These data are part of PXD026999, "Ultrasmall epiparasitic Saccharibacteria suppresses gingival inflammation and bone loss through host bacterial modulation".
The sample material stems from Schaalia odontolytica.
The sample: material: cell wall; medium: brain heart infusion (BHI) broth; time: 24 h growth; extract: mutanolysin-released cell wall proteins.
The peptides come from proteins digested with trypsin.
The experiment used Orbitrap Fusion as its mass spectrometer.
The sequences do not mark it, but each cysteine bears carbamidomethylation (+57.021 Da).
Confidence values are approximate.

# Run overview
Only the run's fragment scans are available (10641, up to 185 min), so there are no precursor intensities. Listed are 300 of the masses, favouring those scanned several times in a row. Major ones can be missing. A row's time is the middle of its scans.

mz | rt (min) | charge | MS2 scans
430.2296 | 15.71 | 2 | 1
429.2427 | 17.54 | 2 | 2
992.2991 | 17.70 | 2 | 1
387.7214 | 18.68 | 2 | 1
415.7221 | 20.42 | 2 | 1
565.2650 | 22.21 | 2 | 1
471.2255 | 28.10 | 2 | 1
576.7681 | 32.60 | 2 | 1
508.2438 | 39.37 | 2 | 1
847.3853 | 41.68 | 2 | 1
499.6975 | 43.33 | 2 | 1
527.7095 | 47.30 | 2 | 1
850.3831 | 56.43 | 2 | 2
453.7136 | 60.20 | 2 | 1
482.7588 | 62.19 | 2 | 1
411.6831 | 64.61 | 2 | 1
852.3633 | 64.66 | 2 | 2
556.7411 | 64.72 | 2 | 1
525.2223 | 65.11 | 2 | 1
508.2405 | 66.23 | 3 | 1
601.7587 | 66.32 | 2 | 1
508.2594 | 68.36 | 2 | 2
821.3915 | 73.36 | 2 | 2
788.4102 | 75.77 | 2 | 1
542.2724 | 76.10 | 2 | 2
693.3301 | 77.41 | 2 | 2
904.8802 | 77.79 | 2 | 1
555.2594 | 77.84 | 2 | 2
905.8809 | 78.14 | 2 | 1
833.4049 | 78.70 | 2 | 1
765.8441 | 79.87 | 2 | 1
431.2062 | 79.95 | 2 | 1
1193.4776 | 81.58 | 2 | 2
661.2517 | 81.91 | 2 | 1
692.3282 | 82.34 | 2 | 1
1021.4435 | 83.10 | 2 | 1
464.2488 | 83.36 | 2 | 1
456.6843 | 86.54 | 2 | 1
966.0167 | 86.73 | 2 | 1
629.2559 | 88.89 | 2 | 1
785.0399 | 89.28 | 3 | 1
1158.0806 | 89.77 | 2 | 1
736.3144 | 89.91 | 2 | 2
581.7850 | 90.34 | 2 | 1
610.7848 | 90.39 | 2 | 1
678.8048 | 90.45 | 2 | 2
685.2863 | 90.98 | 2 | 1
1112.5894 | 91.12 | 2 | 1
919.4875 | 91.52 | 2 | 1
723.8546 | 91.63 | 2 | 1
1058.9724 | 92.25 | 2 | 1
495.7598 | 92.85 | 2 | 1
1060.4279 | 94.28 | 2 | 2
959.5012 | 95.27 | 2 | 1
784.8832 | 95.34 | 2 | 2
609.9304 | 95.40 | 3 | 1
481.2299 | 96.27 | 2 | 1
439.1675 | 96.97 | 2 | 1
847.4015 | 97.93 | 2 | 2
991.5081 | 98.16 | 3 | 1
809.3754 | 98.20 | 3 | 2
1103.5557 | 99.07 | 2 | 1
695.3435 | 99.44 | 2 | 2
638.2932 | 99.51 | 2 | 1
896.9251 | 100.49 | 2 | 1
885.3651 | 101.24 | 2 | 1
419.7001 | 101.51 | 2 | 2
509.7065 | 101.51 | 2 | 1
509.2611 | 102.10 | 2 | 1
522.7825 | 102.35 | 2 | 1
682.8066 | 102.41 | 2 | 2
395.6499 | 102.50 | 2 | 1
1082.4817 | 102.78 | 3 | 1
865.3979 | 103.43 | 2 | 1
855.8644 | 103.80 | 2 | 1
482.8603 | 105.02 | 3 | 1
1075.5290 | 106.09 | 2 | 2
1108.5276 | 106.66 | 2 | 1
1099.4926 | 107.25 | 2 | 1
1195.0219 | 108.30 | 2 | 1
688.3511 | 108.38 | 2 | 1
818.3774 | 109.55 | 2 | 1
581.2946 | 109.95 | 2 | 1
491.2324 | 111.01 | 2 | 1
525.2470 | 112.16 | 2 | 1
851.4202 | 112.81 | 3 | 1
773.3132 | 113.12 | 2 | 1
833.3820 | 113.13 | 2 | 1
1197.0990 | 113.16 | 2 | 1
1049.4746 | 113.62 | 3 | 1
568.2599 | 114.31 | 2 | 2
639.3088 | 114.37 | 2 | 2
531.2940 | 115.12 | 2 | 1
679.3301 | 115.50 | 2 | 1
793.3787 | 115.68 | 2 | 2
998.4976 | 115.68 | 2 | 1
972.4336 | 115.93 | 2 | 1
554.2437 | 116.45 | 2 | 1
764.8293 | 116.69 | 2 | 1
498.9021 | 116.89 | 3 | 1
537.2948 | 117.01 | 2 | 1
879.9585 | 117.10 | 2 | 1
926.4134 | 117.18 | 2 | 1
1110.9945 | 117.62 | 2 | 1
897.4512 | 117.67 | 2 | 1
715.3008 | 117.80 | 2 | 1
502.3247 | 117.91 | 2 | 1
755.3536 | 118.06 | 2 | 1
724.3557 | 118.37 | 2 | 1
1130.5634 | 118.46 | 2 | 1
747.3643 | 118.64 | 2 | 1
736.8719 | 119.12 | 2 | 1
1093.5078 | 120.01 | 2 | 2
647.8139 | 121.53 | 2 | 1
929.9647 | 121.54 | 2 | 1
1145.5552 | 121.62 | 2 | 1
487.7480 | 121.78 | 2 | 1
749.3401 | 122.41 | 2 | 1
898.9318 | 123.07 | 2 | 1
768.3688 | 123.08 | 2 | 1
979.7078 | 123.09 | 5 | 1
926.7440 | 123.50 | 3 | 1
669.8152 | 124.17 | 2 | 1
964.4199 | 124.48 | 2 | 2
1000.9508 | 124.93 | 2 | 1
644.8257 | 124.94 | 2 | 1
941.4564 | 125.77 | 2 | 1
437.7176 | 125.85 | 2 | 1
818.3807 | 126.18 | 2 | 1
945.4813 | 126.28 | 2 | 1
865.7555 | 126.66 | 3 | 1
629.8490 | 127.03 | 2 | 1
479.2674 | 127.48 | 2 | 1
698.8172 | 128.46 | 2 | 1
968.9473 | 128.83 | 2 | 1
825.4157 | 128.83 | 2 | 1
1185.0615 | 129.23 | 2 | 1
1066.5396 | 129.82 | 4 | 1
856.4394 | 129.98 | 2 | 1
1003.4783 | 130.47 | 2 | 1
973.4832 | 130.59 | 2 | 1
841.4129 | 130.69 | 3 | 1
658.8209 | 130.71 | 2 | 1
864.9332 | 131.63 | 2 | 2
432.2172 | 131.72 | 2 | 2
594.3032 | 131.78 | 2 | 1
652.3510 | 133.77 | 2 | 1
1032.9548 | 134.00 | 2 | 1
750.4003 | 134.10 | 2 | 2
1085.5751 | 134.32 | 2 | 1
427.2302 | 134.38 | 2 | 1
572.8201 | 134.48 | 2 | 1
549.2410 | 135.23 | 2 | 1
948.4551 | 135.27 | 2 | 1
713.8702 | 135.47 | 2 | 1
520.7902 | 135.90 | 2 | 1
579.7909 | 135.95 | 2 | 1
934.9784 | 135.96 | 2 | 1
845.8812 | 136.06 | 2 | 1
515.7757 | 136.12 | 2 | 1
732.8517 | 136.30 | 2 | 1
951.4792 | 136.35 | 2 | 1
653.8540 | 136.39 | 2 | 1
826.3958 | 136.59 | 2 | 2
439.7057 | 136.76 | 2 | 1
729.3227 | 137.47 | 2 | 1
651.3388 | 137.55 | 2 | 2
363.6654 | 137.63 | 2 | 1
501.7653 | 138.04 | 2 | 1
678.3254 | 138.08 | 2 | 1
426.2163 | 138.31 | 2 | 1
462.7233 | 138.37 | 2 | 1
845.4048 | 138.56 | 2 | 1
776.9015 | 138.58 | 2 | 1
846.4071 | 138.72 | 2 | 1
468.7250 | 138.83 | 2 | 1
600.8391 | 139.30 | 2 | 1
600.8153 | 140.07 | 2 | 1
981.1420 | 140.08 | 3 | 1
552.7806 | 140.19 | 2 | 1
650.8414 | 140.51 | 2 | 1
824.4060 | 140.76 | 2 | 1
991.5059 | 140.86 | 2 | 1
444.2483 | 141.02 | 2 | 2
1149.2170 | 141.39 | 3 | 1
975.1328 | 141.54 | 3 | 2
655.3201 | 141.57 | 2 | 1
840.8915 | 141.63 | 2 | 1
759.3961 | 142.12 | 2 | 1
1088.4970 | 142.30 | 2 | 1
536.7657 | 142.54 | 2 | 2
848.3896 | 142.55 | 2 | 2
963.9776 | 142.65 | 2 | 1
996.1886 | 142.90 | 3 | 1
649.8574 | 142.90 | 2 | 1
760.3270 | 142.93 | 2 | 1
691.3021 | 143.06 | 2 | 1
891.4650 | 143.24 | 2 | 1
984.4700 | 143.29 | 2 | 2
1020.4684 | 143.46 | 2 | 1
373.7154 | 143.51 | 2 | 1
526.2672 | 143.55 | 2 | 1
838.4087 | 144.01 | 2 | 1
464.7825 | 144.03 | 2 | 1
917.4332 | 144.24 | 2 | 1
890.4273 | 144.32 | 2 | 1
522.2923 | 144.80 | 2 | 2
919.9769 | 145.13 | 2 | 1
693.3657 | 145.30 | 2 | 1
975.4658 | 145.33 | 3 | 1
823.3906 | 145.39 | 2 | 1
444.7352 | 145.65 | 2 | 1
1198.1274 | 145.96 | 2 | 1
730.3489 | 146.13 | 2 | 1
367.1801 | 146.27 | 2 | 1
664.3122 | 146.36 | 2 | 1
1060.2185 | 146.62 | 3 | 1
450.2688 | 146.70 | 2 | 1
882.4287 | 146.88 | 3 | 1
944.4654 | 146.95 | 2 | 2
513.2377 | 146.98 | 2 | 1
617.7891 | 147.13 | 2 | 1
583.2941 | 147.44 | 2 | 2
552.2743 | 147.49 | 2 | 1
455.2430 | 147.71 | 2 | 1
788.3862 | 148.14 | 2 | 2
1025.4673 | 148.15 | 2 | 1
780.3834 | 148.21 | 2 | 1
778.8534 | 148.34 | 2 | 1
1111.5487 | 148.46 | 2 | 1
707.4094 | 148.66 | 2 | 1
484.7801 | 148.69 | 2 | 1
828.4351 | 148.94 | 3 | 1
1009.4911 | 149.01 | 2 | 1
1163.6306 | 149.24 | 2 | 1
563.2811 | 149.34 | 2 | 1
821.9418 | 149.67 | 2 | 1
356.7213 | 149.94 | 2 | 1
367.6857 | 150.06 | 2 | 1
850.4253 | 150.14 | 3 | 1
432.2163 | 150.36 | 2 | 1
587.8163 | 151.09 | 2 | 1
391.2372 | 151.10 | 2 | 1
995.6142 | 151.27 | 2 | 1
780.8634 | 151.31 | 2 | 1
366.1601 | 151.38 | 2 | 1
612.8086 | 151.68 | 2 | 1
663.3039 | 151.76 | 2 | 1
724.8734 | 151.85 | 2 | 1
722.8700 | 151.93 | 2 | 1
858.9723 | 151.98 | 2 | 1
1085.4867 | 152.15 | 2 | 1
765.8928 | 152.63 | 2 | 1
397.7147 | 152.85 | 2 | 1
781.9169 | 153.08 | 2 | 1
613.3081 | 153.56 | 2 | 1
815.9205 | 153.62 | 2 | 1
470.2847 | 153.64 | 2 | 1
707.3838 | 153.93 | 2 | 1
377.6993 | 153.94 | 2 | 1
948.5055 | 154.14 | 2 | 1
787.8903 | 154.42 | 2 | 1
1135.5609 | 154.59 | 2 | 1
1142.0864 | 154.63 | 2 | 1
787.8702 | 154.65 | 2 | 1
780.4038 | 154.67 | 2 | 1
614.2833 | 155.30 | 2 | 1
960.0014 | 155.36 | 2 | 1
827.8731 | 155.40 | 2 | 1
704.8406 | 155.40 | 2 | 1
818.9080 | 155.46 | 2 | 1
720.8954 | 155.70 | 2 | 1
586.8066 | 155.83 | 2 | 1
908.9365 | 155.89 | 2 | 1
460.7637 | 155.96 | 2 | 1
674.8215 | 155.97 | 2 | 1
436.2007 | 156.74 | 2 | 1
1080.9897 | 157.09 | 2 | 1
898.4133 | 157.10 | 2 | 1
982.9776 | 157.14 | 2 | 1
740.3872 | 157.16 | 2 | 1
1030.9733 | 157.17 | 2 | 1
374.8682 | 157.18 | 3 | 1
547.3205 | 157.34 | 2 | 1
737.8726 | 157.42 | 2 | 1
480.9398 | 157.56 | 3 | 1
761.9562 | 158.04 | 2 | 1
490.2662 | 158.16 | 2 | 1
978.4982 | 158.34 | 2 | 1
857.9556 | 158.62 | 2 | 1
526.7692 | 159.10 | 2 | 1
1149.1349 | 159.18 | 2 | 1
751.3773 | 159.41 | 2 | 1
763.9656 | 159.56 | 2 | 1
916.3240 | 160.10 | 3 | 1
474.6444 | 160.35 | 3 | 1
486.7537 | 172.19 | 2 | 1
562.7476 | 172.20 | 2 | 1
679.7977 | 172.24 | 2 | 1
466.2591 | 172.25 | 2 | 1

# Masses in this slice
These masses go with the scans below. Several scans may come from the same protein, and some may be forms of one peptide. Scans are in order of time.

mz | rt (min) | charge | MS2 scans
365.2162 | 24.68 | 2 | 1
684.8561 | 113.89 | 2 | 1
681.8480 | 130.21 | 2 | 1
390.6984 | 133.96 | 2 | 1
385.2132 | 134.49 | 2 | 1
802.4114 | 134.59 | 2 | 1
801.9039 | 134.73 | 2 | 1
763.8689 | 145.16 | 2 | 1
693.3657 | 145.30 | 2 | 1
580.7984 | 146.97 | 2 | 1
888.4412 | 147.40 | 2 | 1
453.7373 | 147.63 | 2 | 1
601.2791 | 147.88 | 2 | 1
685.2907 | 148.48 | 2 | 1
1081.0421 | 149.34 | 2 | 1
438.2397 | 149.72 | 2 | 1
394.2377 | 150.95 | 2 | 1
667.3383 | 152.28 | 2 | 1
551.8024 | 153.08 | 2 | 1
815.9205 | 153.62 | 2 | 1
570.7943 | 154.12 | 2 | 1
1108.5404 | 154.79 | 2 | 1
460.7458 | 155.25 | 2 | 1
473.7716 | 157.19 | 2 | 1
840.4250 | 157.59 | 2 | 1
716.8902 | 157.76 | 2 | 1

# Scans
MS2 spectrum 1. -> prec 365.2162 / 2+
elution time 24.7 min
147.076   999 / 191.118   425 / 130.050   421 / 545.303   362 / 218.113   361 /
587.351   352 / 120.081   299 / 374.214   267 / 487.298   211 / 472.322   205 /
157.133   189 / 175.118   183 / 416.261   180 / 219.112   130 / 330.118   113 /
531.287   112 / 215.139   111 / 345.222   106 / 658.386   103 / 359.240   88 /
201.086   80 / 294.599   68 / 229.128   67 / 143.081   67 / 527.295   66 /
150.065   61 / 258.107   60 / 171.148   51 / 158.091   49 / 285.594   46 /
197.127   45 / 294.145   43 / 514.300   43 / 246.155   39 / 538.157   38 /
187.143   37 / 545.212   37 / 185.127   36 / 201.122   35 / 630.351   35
Annotation:
175.12 → y1 +R
246.16 → y2 +A
359.24 → y3 +I
472.32 → y4 +L
587.35 → y5 +D
658.39 → y6 +A
143.08 → b2 +AA
258.11 → b3 +D
158.09 → y1-NH3
229.13 → y2-NH3
What it could be: {"AADLIAR": "high"}

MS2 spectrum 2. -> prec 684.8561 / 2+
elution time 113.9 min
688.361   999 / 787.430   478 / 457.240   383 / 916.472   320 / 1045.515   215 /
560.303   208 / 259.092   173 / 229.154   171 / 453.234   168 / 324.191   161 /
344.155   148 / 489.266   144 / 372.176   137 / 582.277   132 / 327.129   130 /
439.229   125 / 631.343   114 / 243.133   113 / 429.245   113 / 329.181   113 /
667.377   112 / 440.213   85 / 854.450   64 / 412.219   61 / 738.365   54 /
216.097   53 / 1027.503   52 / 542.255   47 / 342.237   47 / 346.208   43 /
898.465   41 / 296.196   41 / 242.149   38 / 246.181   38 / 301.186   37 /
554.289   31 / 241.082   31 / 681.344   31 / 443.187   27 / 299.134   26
Annotation:
246.18 → y2 +VK
489.27 → y5 +GGE
560.30 → y6 +A
631.34 → y7 +A
688.36 → y8 +G
787.43 → y9 +V
916.47 → y10 +E
1045.52 → y11 +E
324.19 → b3 +(pyro)-QVI
453.23 → b4 +E
582.28 → b5 +E
681.34 → b6 +V
738.37 → b7 +G
229.15 → y2-NH3
898.47 → y10-H2O
1027.50 → y11-H2O
296.20 → a3
241.08 → int EE-H2O
243.13 → int IE
259.09 → int EE
372.18 → int IEE
What it could be: {"(pyro)-QVIEEVGAAGGEVK": "very high"}

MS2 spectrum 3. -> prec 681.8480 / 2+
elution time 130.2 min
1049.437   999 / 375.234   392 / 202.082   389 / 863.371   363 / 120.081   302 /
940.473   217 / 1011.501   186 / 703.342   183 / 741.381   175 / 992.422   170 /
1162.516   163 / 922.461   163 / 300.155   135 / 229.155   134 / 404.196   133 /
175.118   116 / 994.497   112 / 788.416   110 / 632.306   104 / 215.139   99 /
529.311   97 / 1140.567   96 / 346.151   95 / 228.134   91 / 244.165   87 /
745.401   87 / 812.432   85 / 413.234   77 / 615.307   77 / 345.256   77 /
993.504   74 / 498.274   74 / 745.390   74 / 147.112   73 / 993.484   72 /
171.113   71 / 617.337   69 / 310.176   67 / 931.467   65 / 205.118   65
Annotation:
205.12 → y2 +VS
228.13 → b2 +VQ
615.31 → b7
940.47 → b10 +PID
1011.50 → b11 +A
922.46 → b10-H2O
993.50 → b11-H2O
1140.57 → b12-H2O
300.16 → int IDA
120.08 → immonium F
What it could be: {"VQATGTGPIDAFVS": "high"}

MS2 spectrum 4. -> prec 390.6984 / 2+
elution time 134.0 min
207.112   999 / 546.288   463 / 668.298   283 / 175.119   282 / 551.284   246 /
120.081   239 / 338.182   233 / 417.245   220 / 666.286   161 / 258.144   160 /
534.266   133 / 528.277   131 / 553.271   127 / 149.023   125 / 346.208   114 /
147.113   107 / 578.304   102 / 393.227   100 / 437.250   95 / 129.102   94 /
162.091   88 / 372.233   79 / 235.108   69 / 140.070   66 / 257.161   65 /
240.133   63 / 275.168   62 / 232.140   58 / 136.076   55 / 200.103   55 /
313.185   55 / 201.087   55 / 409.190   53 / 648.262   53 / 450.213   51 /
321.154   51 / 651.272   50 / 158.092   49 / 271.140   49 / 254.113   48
Annotation:
147.11 → y1 +K
275.17 → y2 +Q
346.21 → y3 +A
417.25 → y4 +A
546.29 → y5 +E
235.11 → b2 +SF
129.10 → y1-H2O
257.16 → y2-H2O
258.14 → y2-NH3
528.28 → y5-H2O
207.11 → a2
200.10 → int AQ
201.09 → int EA
271.14 → int AAQ
120.08 → immonium F
What it could be: {"SFEAAQK": "very high"}

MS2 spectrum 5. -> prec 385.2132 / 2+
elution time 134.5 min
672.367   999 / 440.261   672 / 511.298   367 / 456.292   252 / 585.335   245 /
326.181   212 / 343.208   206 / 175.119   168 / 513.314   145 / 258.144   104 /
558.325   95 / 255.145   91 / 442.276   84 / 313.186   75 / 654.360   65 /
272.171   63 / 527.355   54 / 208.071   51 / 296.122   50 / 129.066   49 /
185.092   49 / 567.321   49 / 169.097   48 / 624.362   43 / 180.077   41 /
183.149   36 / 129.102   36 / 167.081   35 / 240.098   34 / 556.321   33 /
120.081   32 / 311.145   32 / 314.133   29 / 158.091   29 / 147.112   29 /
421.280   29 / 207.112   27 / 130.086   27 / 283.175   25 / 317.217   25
Annotation:
175.12 → y1 +R
343.21 → y3 +PA
456.29 → y4 +L
585.34 → y5 +E
672.37 → y6 +S
185.09 → b2 +PS
314.13 → b3 +E
158.09 → y1-NH3
326.18 → y3-NH3
567.32 → y5-H2O
654.36 → y6-H2O
167.08 → b2-H2O
296.12 → b3-H2O
169.10 → int PA
What it could be: {"PSELPAR": "very high"}

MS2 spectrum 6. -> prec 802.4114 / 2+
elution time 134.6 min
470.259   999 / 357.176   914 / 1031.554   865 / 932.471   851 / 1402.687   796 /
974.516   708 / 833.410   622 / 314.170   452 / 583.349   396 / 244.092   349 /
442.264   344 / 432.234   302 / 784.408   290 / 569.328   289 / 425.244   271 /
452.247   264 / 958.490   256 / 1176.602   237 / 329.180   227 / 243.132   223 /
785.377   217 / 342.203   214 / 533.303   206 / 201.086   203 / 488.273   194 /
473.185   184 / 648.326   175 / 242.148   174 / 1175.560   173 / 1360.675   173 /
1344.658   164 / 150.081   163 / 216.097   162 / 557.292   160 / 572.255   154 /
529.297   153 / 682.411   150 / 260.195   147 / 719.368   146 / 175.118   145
Annotation:
175.12 → y1 +R
533.30 → y5
648.33 → y6 +D
719.37 → y7 +A
833.41 → y8 +N
932.47 → y9 +V
1031.55 → y10 +V
1360.68 → y13 +DDV
243.13 → b2 +IE
473.19 → b4 +DD
572.26 → b5 +V
557.29 → y11-NH3(2+)
244.09 → int ADG
314.17 → int DVV
What it could be: {"IEDDVVVNADGTVTR with an M+1 precursor": "high"}

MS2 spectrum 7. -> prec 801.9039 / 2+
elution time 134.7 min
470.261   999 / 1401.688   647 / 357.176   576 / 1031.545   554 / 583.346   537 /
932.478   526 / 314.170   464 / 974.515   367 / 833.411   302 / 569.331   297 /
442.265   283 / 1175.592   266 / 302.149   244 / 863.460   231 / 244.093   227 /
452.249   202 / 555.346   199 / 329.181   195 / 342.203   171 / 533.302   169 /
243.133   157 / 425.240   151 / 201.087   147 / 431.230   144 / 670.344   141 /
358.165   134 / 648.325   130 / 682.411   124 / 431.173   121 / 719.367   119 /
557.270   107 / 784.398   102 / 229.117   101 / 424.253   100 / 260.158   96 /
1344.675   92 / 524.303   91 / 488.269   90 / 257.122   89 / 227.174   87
Annotation:
533.30 → y5
648.33 → y6 +D
719.37 → y7 +A
833.41 → y8 +N
932.48 → y9 +V
1031.55 → y10 +V
243.13 → b2 +IE
358.17 → b3 +D
244.09 → int ADG
314.17 → int DVV
What it could be: {"IEDDVVVNADGTVTR": "very high"}

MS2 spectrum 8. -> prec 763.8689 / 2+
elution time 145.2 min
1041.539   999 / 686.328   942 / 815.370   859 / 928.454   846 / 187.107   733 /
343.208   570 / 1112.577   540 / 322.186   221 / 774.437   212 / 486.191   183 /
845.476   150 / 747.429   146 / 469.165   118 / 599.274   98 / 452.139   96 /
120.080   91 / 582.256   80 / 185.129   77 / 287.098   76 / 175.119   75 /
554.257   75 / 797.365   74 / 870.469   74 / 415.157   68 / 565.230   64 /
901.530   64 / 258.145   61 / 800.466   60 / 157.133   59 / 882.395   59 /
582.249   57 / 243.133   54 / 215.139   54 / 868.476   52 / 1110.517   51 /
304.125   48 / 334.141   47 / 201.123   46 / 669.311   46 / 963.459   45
Annotation:
175.12 → y1 +R
343.21 → y3 +PA
686.33 → y6 +PMD
815.37 → y7 +E
928.45 → y8 +I
1041.54 → y9 +L
1112.58 → y10 +A
287.10 → b3 +DGN
415.16 → b4 +Q
486.19 → b5 +A
599.27 → b6 +L
797.37 → y7-H2O
469.17 → b5-NH3
582.25 → b6-NH3
157.13 → int AL-CO
185.13 → int AL
215.14 → int IE-CO
243.13 → int IE
What it could be: {"DGNQALIEPMDPAR": "very high"}

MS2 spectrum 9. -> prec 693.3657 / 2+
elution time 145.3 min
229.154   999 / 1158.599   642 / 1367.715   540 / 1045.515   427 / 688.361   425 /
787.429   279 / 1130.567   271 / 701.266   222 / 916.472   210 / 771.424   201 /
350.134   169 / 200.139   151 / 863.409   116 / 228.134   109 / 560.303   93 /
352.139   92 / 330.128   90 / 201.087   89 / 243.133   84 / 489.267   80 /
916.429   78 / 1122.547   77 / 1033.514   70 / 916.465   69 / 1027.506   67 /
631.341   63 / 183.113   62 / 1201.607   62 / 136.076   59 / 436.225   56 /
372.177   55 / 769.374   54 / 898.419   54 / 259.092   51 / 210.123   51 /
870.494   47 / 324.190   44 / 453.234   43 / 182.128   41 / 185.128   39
Against scan 2, the neutral mass is about 17.02 Da heavier. The peaks in common include scan 2's y5, y6, y7, y8, y9, y10 and y11.
Annotation:
489.27 → y5
560.30 → y6 +A
631.34 → y7 +A
688.36 → y8 +G
787.43 → y9 +V
916.47 → y10 +E
1045.52 → y11 +E
1158.60 → y12 +I
228.13 → b2 +QV
229.15 → y2-NH3
1027.51 → y11-H2O
210.12 → b2-H2O
324.19 → b3-NH3
453.23 → b4-NH3
1122.55 → b12-H2O
200.14 → a2
243.13 → int IE
259.09 → int EE
372.18 → int IEE
What it could be: {"QVIEEVGAAGGEVK": "very high"}

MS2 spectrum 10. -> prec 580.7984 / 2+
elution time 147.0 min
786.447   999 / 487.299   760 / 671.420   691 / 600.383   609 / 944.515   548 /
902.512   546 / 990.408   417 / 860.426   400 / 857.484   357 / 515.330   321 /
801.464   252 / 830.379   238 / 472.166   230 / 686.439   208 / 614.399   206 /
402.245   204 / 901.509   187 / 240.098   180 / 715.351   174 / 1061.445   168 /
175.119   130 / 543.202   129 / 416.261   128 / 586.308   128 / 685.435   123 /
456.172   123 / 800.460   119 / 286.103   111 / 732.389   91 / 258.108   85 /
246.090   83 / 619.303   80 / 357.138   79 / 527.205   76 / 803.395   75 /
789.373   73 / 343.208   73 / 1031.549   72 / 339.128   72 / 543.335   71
Annotation:
175.12 → y1 +R
416.26 → y3 +QL
487.30 → y4 +A
600.38 → y5 +I
671.42 → y6 +A
786.45 → y7 +D
857.48 → y8 +A
944.52 → y9 +S
1031.55 → y10 +S
286.10 → b3-H2O
357.14 → b4-H2O
472.17 → b5-H2O
543.20 → b6-H2O
258.11 → int ADA
What it could be: {"ESSADAIAQLR": "very high"}

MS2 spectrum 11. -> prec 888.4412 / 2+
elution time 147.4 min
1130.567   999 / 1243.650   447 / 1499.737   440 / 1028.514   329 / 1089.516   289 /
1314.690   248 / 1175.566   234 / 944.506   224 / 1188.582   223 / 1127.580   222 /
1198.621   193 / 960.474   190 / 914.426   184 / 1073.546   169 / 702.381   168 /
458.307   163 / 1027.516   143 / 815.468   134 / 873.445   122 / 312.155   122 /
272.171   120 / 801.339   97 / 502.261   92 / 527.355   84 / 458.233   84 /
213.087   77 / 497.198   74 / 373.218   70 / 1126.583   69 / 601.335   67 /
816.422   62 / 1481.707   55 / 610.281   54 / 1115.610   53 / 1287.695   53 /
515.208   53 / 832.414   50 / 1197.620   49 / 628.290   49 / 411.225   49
Annotation:
702.38 → y7
873.45 → y10 +GGG
1089.52 → y12 +ES
1188.58 → y13 +V
1499.74 → y16 +PDV
816.42 → b7
960.47 → b9 +SG
1481.71 → y16-H2O
312.16 → int PDV
411.23 → int PDVV
What it could be: {"LYPDVVESGGGEGAANIK": "high"}

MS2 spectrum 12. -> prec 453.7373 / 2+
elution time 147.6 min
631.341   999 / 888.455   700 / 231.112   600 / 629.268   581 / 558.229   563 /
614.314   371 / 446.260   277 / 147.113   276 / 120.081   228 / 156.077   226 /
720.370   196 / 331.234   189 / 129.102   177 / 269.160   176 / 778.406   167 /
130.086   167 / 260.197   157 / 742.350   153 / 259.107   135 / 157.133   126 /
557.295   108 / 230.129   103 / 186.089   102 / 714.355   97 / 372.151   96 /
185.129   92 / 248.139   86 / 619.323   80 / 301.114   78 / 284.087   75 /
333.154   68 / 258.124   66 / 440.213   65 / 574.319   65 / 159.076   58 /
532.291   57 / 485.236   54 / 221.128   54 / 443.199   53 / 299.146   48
Annotation:
147.11 → y1 +K
260.20 → y2 +L
331.23 → y3 +A
446.26 → y4 +D
574.32 → y5 +Q
631.34 → y6 +G
778.41 → y7 +F
333.15 → b3 +QFG
129.10 → y1-H2O
130.09 → y1-NH3
557.30 → y5-NH3
614.31 → y6-NH3
258.12 → b2-H2O
259.11 → b2-NH3
443.20 → b4-H2O
558.23 → b5-H2O
629.27 → b6-H2O
742.35 → b7-H2O
248.14 → a2
157.13 → int AL-CO
185.13 → int AL
186.09 → int GQ
301.11 → int GQD
372.15 → int GQDA
120.08 → immonium F
What it could be: {"QFGQDALK": "very high"}

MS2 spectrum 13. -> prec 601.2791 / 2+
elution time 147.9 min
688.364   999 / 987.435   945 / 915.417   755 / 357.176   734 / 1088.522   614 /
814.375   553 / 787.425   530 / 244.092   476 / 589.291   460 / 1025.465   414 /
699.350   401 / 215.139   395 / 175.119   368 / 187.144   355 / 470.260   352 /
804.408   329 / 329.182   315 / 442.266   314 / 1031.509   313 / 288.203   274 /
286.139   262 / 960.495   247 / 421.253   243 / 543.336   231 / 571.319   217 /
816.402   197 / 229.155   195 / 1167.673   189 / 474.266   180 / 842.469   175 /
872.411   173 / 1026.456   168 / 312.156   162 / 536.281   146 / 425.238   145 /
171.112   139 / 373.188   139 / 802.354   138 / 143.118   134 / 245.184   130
Annotation:
175.12 → y1 +R
421.25 → y3 +FV
536.28 → y4 +D
699.35 → y5 +Y
814.38 → y6 +D
915.42 → y7 +T
1025.47 → y8-H2O
1026.46 → y8-NH3
What it could be: {"ASQTDYDFVR": "very high"}

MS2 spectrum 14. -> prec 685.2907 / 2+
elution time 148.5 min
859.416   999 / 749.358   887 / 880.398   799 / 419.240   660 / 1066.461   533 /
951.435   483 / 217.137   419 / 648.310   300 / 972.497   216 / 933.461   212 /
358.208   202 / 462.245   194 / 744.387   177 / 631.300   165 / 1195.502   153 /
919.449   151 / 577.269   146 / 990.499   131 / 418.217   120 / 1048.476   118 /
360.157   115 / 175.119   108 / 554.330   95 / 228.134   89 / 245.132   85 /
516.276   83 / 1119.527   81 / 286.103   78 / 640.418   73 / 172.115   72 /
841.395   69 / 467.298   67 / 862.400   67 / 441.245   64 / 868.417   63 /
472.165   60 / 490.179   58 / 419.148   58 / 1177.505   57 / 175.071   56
Annotation:
175.12 → y1 +R
462.25 → y3 +WT
577.27 → y4 +D
648.31 → y5 +A
749.36 → y6 +T
880.40 → y7 +M
951.44 → y8 +A
1066.46 → y9 +D
1195.50 → y10 +E
175.07 → b2 +SS
490.18 → b5 +EDA
286.10 → b3-H2O
472.17 → b5-H2O
What it could be: {"SSEDAMTADWTR": "very high"}

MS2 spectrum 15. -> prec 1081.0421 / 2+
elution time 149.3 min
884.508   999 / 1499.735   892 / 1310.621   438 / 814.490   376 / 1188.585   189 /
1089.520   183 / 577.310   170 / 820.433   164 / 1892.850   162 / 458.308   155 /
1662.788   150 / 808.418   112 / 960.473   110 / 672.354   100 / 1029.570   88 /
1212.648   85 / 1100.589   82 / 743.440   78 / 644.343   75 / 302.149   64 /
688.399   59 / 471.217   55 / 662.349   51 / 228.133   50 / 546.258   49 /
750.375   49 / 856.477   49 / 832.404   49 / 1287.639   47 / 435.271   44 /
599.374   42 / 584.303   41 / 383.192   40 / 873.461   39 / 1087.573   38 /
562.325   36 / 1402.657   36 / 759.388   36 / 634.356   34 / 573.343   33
Relative to scan 11, the neutral mass is about 385.20 Da heavier. The peaks in common include scan 11's y12, y13 and y16.
Annotation:
573.34 → y6
759.39 → y8 +GE
960.47 → y11 +SGG
1089.52 → y12 +E
1188.59 → y13 +V
1287.64 → y14 +V
644.34 → y14(2+)
1499.74 → y16 +PD
750.38 → y16(2+)
1662.79 → y17 +Y
228.13 → b2 +VQ
662.35 → b6
1402.66 → b14
634.36 → a6
What it could be: {"VQGTLYPDVVESGGGEGAANIK": "high"}

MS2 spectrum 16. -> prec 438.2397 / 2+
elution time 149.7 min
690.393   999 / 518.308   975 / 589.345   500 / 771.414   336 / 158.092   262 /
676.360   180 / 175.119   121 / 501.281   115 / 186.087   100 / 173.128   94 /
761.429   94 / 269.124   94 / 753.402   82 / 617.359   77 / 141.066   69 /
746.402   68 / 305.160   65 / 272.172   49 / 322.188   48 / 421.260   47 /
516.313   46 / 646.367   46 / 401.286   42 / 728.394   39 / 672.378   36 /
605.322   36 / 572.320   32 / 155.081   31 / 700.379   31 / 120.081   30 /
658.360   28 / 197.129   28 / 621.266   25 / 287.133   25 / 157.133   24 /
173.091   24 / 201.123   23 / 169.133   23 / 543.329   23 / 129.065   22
Annotation:
175.12 → y1 +R
322.19 → y2 +F
421.26 → y3 +V
518.31 → y4 +P
589.35 → y5 +A
690.39 → y6 +T
761.43 → y7 +A
186.09 → b2 +NA
287.13 → b3 +T
305.16 → y2-NH3
501.28 → y4-NH3
572.32 → y5-NH3
672.38 → y6-H2O
269.12 → b3-H2O
158.09 → a2
155.08 → int AT-H2O
169.13 → int PV-CO
173.09 → int AT
197.13 → int PV
120.08 → immonium F
What it could be: {"NATAPVFR": "very high"}

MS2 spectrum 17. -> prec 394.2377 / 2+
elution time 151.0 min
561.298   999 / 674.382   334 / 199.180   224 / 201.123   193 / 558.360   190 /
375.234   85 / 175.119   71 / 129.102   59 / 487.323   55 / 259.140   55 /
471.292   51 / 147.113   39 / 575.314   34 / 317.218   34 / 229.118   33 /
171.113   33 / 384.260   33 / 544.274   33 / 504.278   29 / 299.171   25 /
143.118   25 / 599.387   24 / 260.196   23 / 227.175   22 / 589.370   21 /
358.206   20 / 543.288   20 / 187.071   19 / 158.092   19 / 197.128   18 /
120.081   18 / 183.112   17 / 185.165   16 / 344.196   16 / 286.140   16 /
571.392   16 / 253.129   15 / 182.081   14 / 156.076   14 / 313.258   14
Annotation:
175.12 → y1 +R
375.23 → y3 +VT
504.28 → y4 +E
561.30 → y5 +G
674.38 → y6 +I
227.18 → b2 +II
158.09 → y1-NH3
259.14 → y2-NH3
358.21 → y3-NH3
543.29 → y5-H2O
544.27 → y5-NH3
199.18 → a2
143.12 → int IG-CO
171.11 → int IG
183.11 → int VT-H2O
187.07 → int GE
201.12 → int VT
229.12 → int EV
286.14 → int GEV
What it could be: {"IIGEVTR": "very high"}

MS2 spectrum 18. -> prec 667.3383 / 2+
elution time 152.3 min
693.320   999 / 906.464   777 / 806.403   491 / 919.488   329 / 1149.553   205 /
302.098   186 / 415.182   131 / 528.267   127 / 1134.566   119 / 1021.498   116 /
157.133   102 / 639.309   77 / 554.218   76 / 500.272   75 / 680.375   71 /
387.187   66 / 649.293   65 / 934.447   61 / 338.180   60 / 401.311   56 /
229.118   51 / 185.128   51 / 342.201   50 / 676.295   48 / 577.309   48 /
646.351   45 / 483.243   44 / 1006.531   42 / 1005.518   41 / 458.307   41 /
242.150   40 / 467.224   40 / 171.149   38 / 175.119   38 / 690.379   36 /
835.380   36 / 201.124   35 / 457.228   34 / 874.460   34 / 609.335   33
Annotation:
175.12 → y1 +R
338.18 → y2 +Y
467.22 → y3 +E
693.32 → y5 +PE
806.40 → y6 +I
919.49 → y7 +L
302.10 → b3 +ADD
415.18 → b4 +L
528.27 → b5 +L
676.30 → y5-NH3
387.19 → a4
500.27 → a5
201.12 → int DL-CO
229.12 → int DL
342.20 → int DLL
457.23 → int DDLL
What it could be: {"ADDLLIPEEYR": "very high"}

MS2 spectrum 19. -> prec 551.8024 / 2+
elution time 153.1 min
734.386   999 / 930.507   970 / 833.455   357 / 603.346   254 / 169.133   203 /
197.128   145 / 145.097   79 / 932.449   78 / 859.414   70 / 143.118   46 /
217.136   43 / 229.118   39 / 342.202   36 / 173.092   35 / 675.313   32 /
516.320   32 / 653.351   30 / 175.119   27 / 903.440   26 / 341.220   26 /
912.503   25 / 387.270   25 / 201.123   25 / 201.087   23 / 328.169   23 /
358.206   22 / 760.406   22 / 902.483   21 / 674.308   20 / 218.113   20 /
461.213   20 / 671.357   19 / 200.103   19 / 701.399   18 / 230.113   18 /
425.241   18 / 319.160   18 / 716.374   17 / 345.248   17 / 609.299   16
Annotation:
175.12 → y1 +R
387.27 → y3 +IV
603.35 → y5 +SE
734.39 → y6 +M
833.46 → y7 +V
930.51 → y8 +P
173.09 → b2 +TA
716.37 → y6-H2O
912.50 → y8-H2O
145.10 → a2
169.13 → int PV-CO
197.13 → int PV
328.17 → int PVM
342.20 → int EIV
What it could be: {"TAPVMSEIVR": "very high"}

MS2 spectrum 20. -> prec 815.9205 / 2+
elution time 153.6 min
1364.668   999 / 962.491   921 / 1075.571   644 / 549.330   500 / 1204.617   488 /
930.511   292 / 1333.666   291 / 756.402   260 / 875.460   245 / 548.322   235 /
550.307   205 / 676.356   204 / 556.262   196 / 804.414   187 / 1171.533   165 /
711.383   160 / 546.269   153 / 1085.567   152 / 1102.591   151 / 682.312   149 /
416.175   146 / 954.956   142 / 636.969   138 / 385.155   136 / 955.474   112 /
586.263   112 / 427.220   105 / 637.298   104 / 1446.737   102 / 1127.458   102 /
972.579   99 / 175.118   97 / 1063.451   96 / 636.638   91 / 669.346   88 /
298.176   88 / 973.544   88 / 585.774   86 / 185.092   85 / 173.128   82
Annotation:
175.12 → y1 +R
676.36 → y6
804.41 → y7 +Q
875.46 → y8 +A
962.49 → y9 +S
1075.57 → y10 +L
1204.62 → y11 +E
1333.67 → y12 +E
1446.74 → y13 +L
185.09 → b2 +PS
298.18 → b3 +L
427.22 → b4 +E
556.26 → b5 +E
669.35 → b6 +L
955.47 → b9 +SAQ
What it could be: {"PSLEELSAQTGLETR": "very high"}

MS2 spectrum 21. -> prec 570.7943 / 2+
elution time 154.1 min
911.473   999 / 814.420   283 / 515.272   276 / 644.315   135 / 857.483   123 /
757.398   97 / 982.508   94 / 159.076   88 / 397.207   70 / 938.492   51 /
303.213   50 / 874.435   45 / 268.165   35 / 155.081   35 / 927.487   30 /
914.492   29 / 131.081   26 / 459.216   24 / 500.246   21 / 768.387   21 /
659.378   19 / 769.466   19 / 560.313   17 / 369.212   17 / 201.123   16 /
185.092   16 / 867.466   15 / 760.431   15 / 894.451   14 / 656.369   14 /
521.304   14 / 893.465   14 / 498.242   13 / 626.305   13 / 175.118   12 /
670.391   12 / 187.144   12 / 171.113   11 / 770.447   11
Annotation:
175.12 → y1 +R
515.27 → y4 +PWG
644.32 → y5 +E
757.40 → y6 +L
814.42 → y7 +G
911.47 → y8 +P
982.51 → y9 +A
159.08 → b2 +SA
498.24 → y4-NH3
893.47 → y8-H2O
894.45 → y8-NH3
131.08 → a2
155.08 → int PG
171.11 → int GL
268.17 → int PGL
397.21 → int PGLE
What it could be: {"SAAPGLEPWGR": "very high"}

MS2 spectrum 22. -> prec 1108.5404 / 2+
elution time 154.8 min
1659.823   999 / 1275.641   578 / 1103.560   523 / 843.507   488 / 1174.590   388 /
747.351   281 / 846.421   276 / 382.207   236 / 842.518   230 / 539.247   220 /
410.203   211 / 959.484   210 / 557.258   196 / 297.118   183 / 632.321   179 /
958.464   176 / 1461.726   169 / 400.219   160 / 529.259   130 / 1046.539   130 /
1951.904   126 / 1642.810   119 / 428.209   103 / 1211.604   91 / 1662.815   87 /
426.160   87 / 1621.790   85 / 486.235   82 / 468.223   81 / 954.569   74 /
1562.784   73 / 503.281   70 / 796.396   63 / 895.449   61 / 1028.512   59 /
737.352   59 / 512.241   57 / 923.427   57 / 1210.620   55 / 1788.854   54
Annotation:
503.28 → y4
632.32 → y5 +E
747.35 → y6 +D
846.42 → y7 +V
1046.54 → y9 +SI
1103.56 → y10 +G
1174.59 → y11 +A
1275.64 → y12 +T
1461.73 → y13 +W
1562.78 → y14 +T
1659.82 → y15 +P
1788.85 → y16 +E
428.21 → b5
557.26 → b6 +E
1028.51 → y9-H2O
1642.81 → y15-NH3
297.12 → b4-H2O
410.20 → b5-H2O
539.25 → b6-H2O
737.35 → b8-H2O
923.43 → b9-H2O
400.22 → a5
529.26 → a6
486.24 → int PTWT
What it could be: {"EGAGLEPTWTAGSIVDEQVEK": "very high"}

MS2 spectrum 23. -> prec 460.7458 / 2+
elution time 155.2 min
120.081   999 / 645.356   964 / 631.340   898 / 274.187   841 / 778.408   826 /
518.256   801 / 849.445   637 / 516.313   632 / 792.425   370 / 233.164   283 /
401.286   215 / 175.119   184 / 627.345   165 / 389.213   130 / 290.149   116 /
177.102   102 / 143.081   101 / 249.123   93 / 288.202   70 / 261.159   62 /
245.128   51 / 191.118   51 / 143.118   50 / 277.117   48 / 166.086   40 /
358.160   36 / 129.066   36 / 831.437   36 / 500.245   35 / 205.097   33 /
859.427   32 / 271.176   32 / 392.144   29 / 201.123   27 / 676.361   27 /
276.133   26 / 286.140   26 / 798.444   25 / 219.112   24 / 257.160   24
Annotation:
175.12 → y1 +R
288.20 → y2 +I
401.29 → y3 +I
516.31 → y4 +D
645.36 → y5 +E
792.43 → y6 +F
849.45 → y7 +G
129.07 → b2 +AG
276.13 → b3 +F
271.18 → y2-NH3
627.35 → y5-H2O
831.44 → y7-H2O
177.10 → int GF-CO
205.10 → int GF
249.12 → int FE-CO
277.12 → int FE
358.16 → int EDI
392.14 → int FED
120.08 → immonium F
What it could be: {"AGFEDIIR": "high", "AGFEDILR": "very low"}

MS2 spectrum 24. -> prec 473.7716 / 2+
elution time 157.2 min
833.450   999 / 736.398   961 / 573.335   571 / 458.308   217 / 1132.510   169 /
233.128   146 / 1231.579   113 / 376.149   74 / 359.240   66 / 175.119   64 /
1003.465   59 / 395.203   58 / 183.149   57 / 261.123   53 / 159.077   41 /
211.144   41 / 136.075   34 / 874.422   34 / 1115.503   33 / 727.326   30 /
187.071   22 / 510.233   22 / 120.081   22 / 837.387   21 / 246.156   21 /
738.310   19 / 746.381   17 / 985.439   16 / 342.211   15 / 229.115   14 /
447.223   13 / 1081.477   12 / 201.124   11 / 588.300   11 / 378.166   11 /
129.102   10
Annotation:
175.12 → y1 +R
246.16 → y2 +A
359.24 → y3 +L
458.31 → y4 +V
573.34 → y5 +D
736.40 → y6 +Y
833.45 → y7 +P
211.14 → b2 +LP
588.30 → b5 +YDV
342.21 → y3-NH3
183.15 → a2
233.13 → int PY-CO
261.12 → int PY
376.15 → int PYD
378.17 → int YDV
136.08 → immonium Y
What it could be: {"LPYDVLAR": "very high"}

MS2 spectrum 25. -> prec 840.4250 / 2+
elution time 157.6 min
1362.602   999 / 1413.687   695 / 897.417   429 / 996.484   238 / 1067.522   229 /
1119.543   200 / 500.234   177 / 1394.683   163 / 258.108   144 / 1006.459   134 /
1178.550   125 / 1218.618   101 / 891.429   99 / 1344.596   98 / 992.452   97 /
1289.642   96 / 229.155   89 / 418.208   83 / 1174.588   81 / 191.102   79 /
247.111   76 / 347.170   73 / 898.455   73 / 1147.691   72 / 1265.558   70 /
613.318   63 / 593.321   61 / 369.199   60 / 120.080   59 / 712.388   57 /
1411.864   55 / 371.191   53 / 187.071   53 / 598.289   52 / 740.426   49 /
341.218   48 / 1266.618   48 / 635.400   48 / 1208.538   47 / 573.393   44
Annotation:
891.43 → y8
1006.46 → y9 +D
1119.54 → y10 +L
1218.62 → y11 +V
1289.64 → y12 +A
What it could be: {"VYQAVLDACEAALTR": "high"}

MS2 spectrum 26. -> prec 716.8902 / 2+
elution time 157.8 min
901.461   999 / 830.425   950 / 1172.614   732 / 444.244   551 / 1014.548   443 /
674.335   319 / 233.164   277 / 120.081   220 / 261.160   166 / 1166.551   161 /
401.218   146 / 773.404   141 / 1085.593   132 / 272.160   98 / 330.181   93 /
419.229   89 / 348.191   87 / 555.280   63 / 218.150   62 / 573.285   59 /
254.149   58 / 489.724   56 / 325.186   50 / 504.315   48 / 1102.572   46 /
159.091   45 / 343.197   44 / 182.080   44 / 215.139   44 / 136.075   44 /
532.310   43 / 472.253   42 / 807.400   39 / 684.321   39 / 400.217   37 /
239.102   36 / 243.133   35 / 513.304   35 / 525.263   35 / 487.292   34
Annotation:
218.15 → y2 +AK
444.24 → y4 +PE
573.29 → y5 +E
674.34 → y6 +T
773.40 → y7 +V
830.43 → y8 +G
901.46 → y9 +A
1014.55 → y10 +L
1172.61 → y12 +SA
261.16 → b2 +FL
348.19 → b3 +S
419.23 → b4 +A
532.31 → b5 +L
555.28 → y5-H2O
330.18 → b3-H2O
401.22 → b4-H2O
233.16 → a2
504.32 → a5
254.15 → int LSA-H2O
272.16 → int LSA
343.20 → int SALA
120.08 → immonium F
What it could be: {"FLSALAGVTEPEAK": "very high"}

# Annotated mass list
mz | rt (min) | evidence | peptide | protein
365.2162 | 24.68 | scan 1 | AADLIAR | guaA
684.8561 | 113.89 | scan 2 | (pyro)-QVIEEVGAAGGEVK | guaA
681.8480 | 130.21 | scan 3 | VQATGTGPIDAFVS | leuA
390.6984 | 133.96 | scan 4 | SFEAAQK | guaA
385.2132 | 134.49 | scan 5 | PSELPAR | Xaa-Pro aminopeptidase (A0A0V8RTF0)
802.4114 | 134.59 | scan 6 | IEDDVVVNADGTVTR with an M+1 precursor | Xaa-Pro aminopeptidase (A0A0V8RTF0)
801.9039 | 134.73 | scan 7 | IEDDVVVNADGTVTR | Xaa-Pro aminopeptidase (A0A0V8RTF0)
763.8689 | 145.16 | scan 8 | DGNQALIEPMDPAR | leuA
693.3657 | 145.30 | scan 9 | QVIEEVGAAGGEVK | guaA
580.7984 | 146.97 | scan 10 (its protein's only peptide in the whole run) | ESSADAIAQLR | Heavy metal translocating P-type ATPase (A0A2I1I010) (rests on one peptide)
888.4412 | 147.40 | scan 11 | LYPDVVESGGGEGAANIK | guaA
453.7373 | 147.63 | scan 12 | QFGQDALK | guaA
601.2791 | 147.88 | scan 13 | ASQTDYDFVR | leuA
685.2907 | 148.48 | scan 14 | SSEDAMTADWTR | guaA
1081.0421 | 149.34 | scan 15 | VQGTLYPDVVESGGGEGAANIK | guaA
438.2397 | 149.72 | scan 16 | NATAPVFR | leuA
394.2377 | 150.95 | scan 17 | IIGEVTR | guaA
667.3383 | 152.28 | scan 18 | ADDLLIPEEYR | Xaa-Pro aminopeptidase (A0A0V8RTF0)
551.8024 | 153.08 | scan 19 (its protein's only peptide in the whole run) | TAPVMSEIVR | purQ (rests on one peptide)
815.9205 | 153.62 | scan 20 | PSLEELSAQTGLETR | Xaa-Pro aminopeptidase (A0A0V8RTF0)
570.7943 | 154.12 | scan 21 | SAAPGLEPWGR | leuA
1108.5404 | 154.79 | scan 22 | EGAGLEPTWTAGSIVDEQVEK | guaA
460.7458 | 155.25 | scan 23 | AGFEDIIR | Xaa-Pro aminopeptidase (A0A0V8RTF0)
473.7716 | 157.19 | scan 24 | LPYDVLAR | guaA
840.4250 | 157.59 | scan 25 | VYQAVLDACEAALTR | Xaa-Pro aminopeptidase (A0A0V8RTF0)
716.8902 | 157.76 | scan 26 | FLSALAGVTEPEAK | guaA

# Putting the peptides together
- Scans 1, 2, 4, 9, 11, 12, 14, 15, 17, 22, 24 and 26: 11 peptides of GMP synthase [glutamine-hydrolyzing] (guaA, A0A0V8RS14). These scans cover residues 174-181, 186-206, 280-293, 304-324, 327-348, 404-410, 418-424 and 469-488 of its 518 residues.
- Scans 3, 8, 13, 16 and 21: 5 peptides of 2-isopropylmalate synthase (leuA, A0A2I1HZK8). These scans cover residues 54-67, 90-99, 143-150, 464-474 and 505-518 of its 584 residues.
- Scans 5, 6, 7, 18, 20, 23 and 25: 6 peptides of Xaa-Pro aminopeptidase (APY09_05265, A0A0V8RTF0). These scans cover residues 37-43, 148-162, 244-251, 344-358, 450-460 and 466-480 of its 502 residues.